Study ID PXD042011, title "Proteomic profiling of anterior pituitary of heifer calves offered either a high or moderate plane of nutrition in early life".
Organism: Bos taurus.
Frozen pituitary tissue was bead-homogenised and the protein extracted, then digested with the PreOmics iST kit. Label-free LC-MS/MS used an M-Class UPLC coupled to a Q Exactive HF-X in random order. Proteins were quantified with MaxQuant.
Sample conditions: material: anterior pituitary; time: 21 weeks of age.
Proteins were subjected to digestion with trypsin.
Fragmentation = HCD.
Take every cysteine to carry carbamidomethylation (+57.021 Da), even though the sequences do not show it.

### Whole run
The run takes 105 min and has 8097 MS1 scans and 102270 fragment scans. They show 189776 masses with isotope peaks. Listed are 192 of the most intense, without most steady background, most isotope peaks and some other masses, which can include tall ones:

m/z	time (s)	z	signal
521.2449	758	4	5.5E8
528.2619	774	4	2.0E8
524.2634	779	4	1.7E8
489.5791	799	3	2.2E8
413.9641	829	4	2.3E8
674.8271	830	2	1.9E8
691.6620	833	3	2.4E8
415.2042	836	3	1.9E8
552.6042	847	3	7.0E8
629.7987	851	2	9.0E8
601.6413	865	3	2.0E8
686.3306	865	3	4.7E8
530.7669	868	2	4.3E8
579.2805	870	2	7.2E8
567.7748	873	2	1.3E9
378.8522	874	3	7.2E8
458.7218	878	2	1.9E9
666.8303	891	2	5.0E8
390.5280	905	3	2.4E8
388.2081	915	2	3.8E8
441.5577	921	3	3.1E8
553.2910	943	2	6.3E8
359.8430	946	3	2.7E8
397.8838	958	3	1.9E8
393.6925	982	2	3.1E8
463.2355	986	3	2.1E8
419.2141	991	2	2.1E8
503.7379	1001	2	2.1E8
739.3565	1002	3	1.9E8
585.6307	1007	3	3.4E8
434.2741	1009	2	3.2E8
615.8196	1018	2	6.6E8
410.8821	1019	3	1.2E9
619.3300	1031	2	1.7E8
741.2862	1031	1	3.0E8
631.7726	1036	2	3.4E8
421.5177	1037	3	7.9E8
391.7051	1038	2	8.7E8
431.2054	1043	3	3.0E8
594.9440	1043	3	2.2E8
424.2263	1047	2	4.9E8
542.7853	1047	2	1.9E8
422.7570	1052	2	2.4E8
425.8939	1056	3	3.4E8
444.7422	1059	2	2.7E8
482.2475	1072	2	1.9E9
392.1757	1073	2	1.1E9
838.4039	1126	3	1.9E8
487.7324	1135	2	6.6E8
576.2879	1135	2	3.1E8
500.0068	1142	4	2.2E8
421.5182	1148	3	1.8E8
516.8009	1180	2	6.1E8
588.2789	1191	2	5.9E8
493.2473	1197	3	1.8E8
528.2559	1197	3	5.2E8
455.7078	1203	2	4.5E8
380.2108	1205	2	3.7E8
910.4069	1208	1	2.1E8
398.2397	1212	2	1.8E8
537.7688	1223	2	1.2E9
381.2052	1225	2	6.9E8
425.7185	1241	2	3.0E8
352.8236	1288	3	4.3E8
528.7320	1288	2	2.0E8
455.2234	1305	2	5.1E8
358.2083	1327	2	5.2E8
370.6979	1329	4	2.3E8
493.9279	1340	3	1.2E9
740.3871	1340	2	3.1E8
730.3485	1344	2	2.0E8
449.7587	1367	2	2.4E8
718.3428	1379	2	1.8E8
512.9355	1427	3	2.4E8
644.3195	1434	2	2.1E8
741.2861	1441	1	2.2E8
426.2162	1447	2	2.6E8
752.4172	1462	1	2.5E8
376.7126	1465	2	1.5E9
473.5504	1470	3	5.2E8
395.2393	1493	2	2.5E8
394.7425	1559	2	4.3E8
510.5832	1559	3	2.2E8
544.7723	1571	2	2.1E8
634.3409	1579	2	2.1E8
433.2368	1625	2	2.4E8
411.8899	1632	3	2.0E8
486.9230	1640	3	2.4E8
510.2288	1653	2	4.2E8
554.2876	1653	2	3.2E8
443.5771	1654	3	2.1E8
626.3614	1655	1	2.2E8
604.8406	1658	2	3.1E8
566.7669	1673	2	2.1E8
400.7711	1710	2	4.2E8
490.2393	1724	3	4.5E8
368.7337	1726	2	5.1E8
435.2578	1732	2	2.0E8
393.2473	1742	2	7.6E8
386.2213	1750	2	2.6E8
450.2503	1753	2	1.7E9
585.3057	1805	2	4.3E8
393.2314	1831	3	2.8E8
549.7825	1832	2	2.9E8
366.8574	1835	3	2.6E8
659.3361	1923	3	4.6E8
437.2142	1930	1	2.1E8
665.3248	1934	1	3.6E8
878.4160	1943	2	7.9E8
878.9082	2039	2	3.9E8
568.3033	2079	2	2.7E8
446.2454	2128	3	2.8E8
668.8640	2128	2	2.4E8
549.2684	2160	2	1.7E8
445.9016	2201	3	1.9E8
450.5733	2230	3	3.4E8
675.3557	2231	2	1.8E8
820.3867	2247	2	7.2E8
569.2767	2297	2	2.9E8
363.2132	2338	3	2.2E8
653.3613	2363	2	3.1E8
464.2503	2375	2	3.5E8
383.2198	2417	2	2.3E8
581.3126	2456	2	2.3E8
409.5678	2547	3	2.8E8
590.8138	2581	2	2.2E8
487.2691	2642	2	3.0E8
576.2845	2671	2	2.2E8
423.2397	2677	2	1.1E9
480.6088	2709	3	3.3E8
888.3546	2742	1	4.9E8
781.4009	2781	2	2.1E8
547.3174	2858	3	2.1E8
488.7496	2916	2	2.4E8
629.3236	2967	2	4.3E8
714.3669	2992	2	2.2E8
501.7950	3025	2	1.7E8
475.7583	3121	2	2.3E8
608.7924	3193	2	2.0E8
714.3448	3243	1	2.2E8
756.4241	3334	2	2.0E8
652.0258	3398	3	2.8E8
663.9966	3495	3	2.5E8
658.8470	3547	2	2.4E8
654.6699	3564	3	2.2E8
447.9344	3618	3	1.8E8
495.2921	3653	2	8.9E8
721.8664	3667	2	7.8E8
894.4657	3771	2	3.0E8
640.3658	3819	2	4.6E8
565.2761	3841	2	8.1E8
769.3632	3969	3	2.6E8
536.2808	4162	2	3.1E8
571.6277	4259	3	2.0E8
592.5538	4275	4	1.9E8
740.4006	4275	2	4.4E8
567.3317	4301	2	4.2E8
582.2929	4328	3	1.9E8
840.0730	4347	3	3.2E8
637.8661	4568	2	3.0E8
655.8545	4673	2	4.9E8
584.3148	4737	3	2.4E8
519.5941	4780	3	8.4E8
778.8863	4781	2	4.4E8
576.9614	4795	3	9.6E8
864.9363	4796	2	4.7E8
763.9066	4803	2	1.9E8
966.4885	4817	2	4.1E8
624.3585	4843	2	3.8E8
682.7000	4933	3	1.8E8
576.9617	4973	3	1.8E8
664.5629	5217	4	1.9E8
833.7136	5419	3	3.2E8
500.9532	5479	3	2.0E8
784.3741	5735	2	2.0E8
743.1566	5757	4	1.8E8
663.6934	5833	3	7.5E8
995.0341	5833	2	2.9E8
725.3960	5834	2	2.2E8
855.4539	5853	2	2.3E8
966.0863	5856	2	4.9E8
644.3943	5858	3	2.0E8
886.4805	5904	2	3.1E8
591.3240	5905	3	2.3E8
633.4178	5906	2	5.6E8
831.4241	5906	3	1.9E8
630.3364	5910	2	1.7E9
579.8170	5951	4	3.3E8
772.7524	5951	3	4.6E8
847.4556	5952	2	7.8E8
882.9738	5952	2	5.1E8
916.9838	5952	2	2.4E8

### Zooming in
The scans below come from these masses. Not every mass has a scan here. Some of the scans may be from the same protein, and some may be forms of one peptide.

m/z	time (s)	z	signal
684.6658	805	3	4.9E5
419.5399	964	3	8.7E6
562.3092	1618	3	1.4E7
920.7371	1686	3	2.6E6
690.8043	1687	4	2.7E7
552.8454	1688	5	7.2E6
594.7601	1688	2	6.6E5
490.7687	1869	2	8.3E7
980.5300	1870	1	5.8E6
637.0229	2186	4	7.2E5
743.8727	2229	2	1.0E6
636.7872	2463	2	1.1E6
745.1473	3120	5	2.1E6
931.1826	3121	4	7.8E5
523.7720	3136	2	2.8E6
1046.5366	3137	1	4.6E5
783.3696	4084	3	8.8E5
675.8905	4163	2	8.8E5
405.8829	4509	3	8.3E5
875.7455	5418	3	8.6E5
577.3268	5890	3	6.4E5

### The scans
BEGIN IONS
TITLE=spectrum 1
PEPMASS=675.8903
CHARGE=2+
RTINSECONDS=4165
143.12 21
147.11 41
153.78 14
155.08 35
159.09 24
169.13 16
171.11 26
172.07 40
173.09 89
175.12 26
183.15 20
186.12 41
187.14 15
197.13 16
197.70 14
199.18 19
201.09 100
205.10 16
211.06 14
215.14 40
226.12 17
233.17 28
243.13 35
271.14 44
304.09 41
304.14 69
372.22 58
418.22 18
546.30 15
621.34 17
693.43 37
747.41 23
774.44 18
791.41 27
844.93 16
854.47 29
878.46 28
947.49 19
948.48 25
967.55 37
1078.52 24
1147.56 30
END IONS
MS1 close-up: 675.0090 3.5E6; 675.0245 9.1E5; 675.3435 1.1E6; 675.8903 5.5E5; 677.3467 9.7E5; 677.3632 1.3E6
Proposed sequence: GNVILAVAEHISK
Match confidence: 0.90
Peak annotations: y1 at 147.11; b2 at 172.07; b3 at 271.14; y8 at 854.47; y9 at 967.55

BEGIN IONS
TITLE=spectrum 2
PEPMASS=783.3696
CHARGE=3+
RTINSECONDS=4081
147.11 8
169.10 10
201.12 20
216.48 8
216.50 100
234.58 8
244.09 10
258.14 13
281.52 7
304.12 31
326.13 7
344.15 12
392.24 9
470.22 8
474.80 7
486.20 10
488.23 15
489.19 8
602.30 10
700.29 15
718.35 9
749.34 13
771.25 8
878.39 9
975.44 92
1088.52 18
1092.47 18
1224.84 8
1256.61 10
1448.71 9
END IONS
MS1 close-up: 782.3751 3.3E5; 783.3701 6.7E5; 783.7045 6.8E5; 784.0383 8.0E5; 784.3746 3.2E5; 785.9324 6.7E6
Proposed sequence: EVDYLETQNPALPCVEVDEK
Match confidence: 0.90
Peak annotations: y1 at 147.11; int. PA at 169.10; a2 at 201.12; y2-H2O at 258.14; b3-H2O at 326.13; b3 at 344.15; int. PCVE at 486.20; y8 2+ at 488.23; b4-H2O at 489.19; int. PCVEVD at 700.29; y6 at 718.35; b6 at 749.34; y7 at 878.39; y8 at 975.44; y9 at 1088.52; b9 at 1092.47; y11 at 1256.61

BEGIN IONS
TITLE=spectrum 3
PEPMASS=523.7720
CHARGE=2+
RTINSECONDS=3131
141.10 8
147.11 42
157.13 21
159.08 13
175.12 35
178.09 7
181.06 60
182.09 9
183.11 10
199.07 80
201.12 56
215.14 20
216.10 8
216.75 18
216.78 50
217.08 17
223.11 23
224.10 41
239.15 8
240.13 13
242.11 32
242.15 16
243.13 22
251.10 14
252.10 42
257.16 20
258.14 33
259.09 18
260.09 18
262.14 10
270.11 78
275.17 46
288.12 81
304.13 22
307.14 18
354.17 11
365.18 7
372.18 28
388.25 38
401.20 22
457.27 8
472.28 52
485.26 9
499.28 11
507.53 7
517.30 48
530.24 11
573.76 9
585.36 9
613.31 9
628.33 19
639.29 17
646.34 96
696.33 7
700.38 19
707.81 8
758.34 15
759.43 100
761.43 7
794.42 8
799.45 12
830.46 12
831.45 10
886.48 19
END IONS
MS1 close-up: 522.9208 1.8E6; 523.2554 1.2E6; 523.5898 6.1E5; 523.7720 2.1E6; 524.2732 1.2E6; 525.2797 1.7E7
Proposed sequence: [Acetyl]-SSALEELQK
Match confidence: 0.99
Peak annotations: y1 at 147.11; int. SA at 159.08; b2-H2O at 199.07; int. LE-CO at 215.14; b2 at 217.08; int. LQ at 242.15; int. LE at 243.13; y2-H2O at 257.16; y2-NH3 at 258.14; int. EE at 259.09; b3-H2O at 270.11; y2 at 275.17; b3 at 288.12; int. LEE-H2O at 354.17; int. LEE at 372.18; y3 at 388.25; b4 at 401.20; int. LEEL at 485.26; y4-H2O at 499.28; y4 at 517.30; b5 at 530.24; y5-H2O at 628.33; y5 at 646.34; y6 at 759.43; y7 at 830.46

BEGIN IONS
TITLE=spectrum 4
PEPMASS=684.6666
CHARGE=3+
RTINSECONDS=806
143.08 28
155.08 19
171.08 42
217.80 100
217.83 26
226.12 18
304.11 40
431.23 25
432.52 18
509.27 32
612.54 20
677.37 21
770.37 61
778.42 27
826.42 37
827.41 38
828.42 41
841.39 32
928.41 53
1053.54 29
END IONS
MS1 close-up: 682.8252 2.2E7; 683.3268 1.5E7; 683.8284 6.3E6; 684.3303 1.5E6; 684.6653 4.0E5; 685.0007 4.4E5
Proposed sequence: RPPSAPATTSSASASSSTSSSK
Match confidence: 0.90
Peak annotations: b9-H2O 2+ at 431.23; b7 at 677.37; b8 at 778.42; y9 at 841.39; b11 at 1053.54

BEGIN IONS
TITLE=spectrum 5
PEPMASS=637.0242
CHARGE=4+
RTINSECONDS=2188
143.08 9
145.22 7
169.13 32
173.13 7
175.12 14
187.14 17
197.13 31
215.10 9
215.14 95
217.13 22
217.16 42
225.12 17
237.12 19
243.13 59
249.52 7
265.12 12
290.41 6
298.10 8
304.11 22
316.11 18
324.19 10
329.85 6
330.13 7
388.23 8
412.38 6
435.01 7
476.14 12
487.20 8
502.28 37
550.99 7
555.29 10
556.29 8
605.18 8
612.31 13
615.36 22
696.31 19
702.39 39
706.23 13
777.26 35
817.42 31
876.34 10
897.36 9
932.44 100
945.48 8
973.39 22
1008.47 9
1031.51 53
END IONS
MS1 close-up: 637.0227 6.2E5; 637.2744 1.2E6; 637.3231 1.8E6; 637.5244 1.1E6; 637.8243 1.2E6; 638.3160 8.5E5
Proposed sequence: VPGCAHHADSLYTYPVATECHC
Match confidence: 0.90
Peak annotations: a2 at 169.13; b2 at 197.13; y2-H2O at 298.10; y2 at 316.11; y3 at 476.14; y8 2+ at 487.20; y4 at 605.18; b13-H2O 2+ at 696.31; y5 at 706.23; y6 at 777.26; y7 at 876.34; y8 at 973.39

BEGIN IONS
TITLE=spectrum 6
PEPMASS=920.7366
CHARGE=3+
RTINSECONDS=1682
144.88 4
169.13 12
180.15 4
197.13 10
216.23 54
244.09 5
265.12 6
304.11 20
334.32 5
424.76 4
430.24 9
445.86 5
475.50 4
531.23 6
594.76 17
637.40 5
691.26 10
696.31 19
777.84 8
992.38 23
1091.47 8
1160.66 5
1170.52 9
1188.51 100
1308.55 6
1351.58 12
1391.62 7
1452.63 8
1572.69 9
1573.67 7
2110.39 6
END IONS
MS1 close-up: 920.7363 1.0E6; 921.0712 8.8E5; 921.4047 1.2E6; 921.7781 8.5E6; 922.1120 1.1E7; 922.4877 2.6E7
Against scan 5, this peptide measures about 215.12 Da heavier. The peaks in common include that scan's b2. Moved by the same mass: scan 5's y2 to 531.23 (y4 here), y3 to 691.26 (y5 here), y6 to 992.38 (y8 here), y7 to 1091.47 (y9 here), y8 to 1188.51 (y10 here).
Proposed sequence: VPGCAHHADSLYTYPVATECHCSK
Match confidence: 0.90
Peak annotations: a2 at 169.13; b2 at 197.13; int. YT at 265.12; y4 at 531.23; y10 2+ at 594.76; y5 at 691.26; b13-H2O 2+ at 696.31; b14-H2O 2+ at 777.84; y8 at 992.38; y9 at 1091.47; y10-H2O at 1170.52; y10 at 1188.51; y11 at 1351.58; b13-H2O at 1391.62; y12 at 1452.63; b14 at 1572.69

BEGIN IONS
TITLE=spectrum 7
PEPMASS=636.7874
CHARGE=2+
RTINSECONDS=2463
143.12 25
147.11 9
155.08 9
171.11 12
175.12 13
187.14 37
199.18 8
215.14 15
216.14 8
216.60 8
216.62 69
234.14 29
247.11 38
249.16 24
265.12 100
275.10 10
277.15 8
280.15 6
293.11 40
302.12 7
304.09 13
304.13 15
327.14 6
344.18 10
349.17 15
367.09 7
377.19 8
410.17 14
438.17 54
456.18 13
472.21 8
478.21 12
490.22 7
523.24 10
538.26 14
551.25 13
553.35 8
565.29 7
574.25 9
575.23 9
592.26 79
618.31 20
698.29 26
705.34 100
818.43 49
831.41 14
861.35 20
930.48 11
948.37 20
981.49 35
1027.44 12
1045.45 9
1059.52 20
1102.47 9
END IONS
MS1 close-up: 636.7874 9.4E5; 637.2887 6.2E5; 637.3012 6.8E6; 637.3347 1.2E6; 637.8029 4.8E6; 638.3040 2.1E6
Proposed sequence: GLGPSYCSFRE
Match confidence: 0.90
Peak annotations: a2 at 143.12; b2 at 171.11; y4 at 538.26; y5 at 698.29; y6 at 861.35; y7 at 948.37; y8-H2O at 1027.44; y8 at 1045.45; y9 at 1102.47

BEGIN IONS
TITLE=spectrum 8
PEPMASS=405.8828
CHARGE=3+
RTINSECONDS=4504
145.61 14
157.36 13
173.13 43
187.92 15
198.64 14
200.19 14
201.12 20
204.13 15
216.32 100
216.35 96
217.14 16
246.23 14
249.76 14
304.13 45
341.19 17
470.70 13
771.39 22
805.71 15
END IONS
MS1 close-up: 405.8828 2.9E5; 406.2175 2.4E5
Proposed sequence: LSLMPWFHGK
Match confidence: 0.90
Peak annotations: a2 at 173.13; b2 at 201.12; y2 at 204.13; y3 at 341.19; y6 at 771.39

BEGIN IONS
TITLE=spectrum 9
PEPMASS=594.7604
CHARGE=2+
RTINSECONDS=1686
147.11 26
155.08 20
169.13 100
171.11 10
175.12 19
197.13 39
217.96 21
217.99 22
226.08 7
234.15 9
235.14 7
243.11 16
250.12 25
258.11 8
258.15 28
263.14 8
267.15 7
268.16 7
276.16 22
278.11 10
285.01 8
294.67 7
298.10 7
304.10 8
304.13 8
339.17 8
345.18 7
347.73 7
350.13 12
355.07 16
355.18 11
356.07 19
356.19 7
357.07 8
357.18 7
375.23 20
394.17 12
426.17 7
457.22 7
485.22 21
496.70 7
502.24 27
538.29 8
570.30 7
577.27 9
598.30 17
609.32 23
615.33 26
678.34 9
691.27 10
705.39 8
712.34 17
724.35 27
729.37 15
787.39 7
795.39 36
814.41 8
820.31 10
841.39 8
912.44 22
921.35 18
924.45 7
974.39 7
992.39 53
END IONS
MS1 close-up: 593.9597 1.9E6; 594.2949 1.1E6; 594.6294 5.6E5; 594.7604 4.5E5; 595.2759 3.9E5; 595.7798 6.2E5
Proposed sequence: PVATECHCSK
Match confidence: 0.99
Peak annotations: y1 at 147.11; a2 at 169.13; b2 at 197.13; y2 at 234.15; b3 at 268.16; y3 at 394.17; y8 2+ at 496.70; y5 at 691.27; y6 at 820.31; y7 at 921.35; y8-H2O at 974.39; y8 at 992.39

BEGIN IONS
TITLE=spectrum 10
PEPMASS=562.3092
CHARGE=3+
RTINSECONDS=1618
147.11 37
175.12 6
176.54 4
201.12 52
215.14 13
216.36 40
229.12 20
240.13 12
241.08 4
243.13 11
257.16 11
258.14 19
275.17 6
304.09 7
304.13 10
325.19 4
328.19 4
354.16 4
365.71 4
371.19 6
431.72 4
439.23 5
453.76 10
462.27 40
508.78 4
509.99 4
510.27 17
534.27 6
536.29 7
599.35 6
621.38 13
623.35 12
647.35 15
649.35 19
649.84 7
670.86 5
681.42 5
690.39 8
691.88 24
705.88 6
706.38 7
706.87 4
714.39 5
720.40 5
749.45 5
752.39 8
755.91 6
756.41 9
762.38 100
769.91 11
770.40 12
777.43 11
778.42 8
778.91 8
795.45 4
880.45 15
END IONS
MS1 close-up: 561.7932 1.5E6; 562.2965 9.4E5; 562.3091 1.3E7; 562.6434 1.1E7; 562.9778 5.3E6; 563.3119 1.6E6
Proposed sequence: DLVYRDPARPNIQK
Match confidence: 0.99
Peak annotations: y1 at 147.11; a2 at 201.12; b2 at 229.12; y2-H2O at 257.16; y2-NH3 at 258.14; y2 at 275.17; b3 at 328.19; y8-NH3 2+ at 453.76; y8 2+ at 462.27; int. VYRD at 534.27; int. PARPN at 536.29; y5 at 599.35; b5 at 647.35; b11 2+ at 649.35; y11-NH3 2+ at 670.86; b12 2+ at 705.88; b12 2+ iso1 at 706.38; y12-NH3 2+ at 720.40; b6 at 762.38; b13 2+ at 769.91; b13 2+ iso1 at 770.40
Probably co-isolated: LEQEIATYR, charge 2, m/z 561.79; its peaks: y1 at 175.12; b2 at 243.13; b3 at 371.19; y4 at 510.27; y5 at 623.35; y7 at 880.45

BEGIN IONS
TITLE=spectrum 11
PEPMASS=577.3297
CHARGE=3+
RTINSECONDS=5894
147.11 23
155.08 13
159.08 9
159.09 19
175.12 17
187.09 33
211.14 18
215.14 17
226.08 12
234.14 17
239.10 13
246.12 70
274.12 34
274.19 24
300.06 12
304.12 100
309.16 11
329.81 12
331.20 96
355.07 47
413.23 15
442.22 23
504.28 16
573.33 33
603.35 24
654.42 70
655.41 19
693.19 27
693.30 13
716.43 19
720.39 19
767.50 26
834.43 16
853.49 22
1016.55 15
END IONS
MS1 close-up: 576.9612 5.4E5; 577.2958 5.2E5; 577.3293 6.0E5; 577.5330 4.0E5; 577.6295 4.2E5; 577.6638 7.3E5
Proposed sequence: KLIDALIENFLEPSK
Match confidence: 0.99
Peak annotations: y1 at 147.11; y2 at 234.14; y3 at 331.20; y4-H2O at 442.22; y5 at 573.33; b6 at 654.42; y6 at 720.39; b7 at 767.50; y7 at 834.43
Probably co-isolated: SWNDPLYHLVTEVR, charge 3, m/z 576.96; its peaks: y1 at 175.12; b2 at 274.12; y2 at 274.19; y4 at 504.28; y5 at 603.35; y6 at 716.43; y7 at 853.49; y8 at 1016.55

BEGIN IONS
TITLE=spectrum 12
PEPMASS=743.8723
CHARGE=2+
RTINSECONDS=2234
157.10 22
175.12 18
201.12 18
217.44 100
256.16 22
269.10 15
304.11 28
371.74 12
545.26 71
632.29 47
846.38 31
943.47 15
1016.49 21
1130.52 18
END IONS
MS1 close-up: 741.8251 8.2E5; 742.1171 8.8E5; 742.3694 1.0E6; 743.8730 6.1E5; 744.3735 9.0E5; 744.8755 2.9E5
Proposed sequence: GVVTNGLDVSPGDEK
Match confidence: 0.99
Peak annotations: b2 at 157.10; int. VT at 201.12; b3 at 256.16; y5 at 545.26; y6 at 632.29; y8 at 846.38; y10 at 1016.49; y11 at 1130.52

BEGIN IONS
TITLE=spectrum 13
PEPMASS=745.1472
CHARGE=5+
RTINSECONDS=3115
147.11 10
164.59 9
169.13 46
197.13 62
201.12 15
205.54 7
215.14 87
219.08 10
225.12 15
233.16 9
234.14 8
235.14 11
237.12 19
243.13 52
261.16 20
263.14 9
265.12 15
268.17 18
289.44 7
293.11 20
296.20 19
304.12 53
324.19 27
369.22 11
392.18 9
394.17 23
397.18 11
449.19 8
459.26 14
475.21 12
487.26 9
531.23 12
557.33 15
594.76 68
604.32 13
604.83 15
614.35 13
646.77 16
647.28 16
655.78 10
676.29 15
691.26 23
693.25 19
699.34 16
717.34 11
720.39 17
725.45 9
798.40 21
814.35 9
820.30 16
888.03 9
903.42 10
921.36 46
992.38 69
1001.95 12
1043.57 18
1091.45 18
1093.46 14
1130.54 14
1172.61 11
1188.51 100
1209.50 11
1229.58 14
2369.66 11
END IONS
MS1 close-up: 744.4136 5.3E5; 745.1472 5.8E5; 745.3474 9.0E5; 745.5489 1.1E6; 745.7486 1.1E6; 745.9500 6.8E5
Compared with scan 6, this peptide measures about 961.51 Da heavier. Shared peaks include that scan's y4, y5, y8, y9, y10 and y10 2+.
Proposed sequence: ELVYETVKVPGCAHHADSLYTYPVATECHCSK
Match confidence: 0.90
Peak annotations: y1 at 147.11; int. VP-CO at 169.13; int. VP at 197.13; int. TV at 201.12; a2 at 215.14; b2-H2O at 225.12; y2 at 234.14; int. VY-CO at 235.14; int. YT-CO at 237.12; b2 at 243.13; int. VY at 263.14; int. YT at 265.12; int. PVA at 268.17; int. YE at 293.11; b3-H2O at 324.19; y3 at 394.17; b4-H2O at 487.26; y4 at 531.23; y10 2+ at 594.76; y11 2+ at 676.29; y5 at 691.26; b6-H2O at 717.34; y6 at 820.30; y7 at 921.36; y8 at 992.38; b9-H2O at 1043.57; y9 at 1091.45; y10 at 1188.51

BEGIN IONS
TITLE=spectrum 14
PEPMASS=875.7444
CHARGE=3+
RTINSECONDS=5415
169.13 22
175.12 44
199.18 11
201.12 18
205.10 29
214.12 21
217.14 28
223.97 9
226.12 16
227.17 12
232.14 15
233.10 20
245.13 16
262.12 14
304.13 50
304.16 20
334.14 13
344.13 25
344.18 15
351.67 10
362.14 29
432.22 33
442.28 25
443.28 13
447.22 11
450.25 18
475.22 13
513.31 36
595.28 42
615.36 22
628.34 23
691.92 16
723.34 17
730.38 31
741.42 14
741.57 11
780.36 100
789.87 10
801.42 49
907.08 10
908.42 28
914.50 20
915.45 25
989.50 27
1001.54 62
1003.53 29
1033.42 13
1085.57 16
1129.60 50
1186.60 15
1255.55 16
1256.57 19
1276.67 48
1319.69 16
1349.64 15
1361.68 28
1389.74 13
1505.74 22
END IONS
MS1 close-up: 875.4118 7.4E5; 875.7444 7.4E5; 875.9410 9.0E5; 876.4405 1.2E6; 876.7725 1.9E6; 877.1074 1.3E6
Proposed sequence: unknown
Seems to contain ions of: MTELFQSLADLNNVR, charge 2, m/z 875.94; its peaks: y1 at 175.12; b2 at 233.10; b3 at 362.14; b4 at 475.22; y5 at 615.36; y7 at 801.42; y8 at 914.50; y9 at 1001.54; y10 at 1129.60; y11 at 1276.67; y12 at 1389.74

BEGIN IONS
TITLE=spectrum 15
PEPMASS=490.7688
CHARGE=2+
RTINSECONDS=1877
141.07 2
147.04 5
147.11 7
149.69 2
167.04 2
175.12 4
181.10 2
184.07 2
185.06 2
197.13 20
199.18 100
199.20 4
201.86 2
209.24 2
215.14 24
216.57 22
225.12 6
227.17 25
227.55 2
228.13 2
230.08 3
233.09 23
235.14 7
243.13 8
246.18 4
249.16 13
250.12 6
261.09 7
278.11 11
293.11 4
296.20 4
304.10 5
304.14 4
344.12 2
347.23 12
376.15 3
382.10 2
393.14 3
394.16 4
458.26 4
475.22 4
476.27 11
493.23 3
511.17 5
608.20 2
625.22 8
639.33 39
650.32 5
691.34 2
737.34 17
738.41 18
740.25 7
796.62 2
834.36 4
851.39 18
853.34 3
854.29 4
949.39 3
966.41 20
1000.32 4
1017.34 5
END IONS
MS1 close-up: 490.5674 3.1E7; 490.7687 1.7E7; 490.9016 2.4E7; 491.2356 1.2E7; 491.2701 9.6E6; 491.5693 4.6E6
Proposed sequence: ELVYETVK
Match confidence: 0.99
Peak annotations: y1 at 147.11; a2 at 215.14; b2-H2O at 225.12; b2 at 243.13; y2 at 246.18; y3 at 347.23; int. YET-H2O at 376.15; int. YET at 394.16; y4-H2O at 458.26; y4 at 476.27; int. VYET at 493.23; y5 at 639.33; y6 at 738.41

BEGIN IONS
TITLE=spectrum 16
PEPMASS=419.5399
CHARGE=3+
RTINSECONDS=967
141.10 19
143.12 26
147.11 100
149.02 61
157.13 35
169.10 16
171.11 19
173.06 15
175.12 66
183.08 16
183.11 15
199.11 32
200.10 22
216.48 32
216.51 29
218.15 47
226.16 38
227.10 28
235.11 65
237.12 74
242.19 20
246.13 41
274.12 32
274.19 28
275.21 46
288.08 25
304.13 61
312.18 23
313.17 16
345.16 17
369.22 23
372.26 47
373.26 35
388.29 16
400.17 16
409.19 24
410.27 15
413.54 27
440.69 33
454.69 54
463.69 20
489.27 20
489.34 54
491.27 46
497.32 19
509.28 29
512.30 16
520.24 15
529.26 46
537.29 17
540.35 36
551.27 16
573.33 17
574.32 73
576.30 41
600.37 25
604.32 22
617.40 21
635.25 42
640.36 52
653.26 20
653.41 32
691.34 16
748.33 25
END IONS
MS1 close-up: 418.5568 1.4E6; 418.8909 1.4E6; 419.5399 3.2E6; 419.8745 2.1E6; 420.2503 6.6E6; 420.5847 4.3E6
Proposed sequence: EDDRHLCLAK
Match confidence: 0.99
Peak annotations: y1 at 147.11; y2 at 218.15; prec-H2O 3+ at 413.54; b7-H2O 2+ at 454.69; b7 2+ at 463.69; y4 at 491.27; b8 2+ at 520.24; b5-H2O at 635.25; b5 at 653.26; b6-H2O at 748.33
Probably co-isolated: LKGDDLQTIKK, charge 3, m/z 420.25; its peaks: b2 at 242.19; y2 at 275.21; y3 at 388.29; y4 at 489.34; b5 at 529.26; y5 at 617.40

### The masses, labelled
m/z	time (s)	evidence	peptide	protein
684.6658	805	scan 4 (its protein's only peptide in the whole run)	RPPSAPATTSSASASSSTSSSK	LRRC41 (rests on one peptide)
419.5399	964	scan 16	EDDRHLCLAK	OLFML3
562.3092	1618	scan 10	DLVYRDPARPNIQK	FSHB
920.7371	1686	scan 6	VPGCAHHADSLYTYPVATECHCSK	FSHB
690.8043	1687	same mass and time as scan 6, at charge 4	VPGCAHHADSLYTYPVATECHCSK	FSHB
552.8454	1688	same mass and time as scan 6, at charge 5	VPGCAHHADSLYTYPVATECHCSK	FSHB
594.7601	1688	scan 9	PVATECHCSK	FSHB
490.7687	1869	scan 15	ELVYETVK	FSHB
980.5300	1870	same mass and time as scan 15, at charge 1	ELVYETVK	FSHB
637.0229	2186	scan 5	VPGCAHHADSLYTYPVATECHC	FSHB
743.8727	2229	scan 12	GVVTNGLDVSPGDEK	NEFM
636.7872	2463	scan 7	GLGPSYCSFRE	FSHB
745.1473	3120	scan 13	ELVYETVKVPGCAHHADSLYTYPVATECHCSK	FSHB
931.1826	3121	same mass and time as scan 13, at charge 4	ELVYETVKVPGCAHHADSLYTYPVATECHCSK	FSHB
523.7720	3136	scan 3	[Acetyl]-SSALEELQK	CACYBP
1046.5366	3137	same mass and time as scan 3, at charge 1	[Acetyl]-SSALEELQK	CACYBP
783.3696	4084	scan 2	EVDYLETQNPALPCVEVDEK	OLFML3
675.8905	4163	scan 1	GNVILAVAEHISK	FAM120B
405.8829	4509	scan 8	LSLMPWFHGK	CSK
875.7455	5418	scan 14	no label	-
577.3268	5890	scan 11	KLIDALIENFLEPSK	PGM2L1

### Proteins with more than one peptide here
- Scans 2 and 16: 2 peptides of Olfactomedin-like protein 3 (OLFML3, Q0VCP3). These scans cover residues 93-112 and 291-300 of its 406 residues.
- Scans 5, 6, 7, 9, 10, 13 and 15: 7 peptides of Follitropin subunit beta (FSHB, P04837). These scans cover residues 54-67, 73-104 and 116-126 of its 129 residues.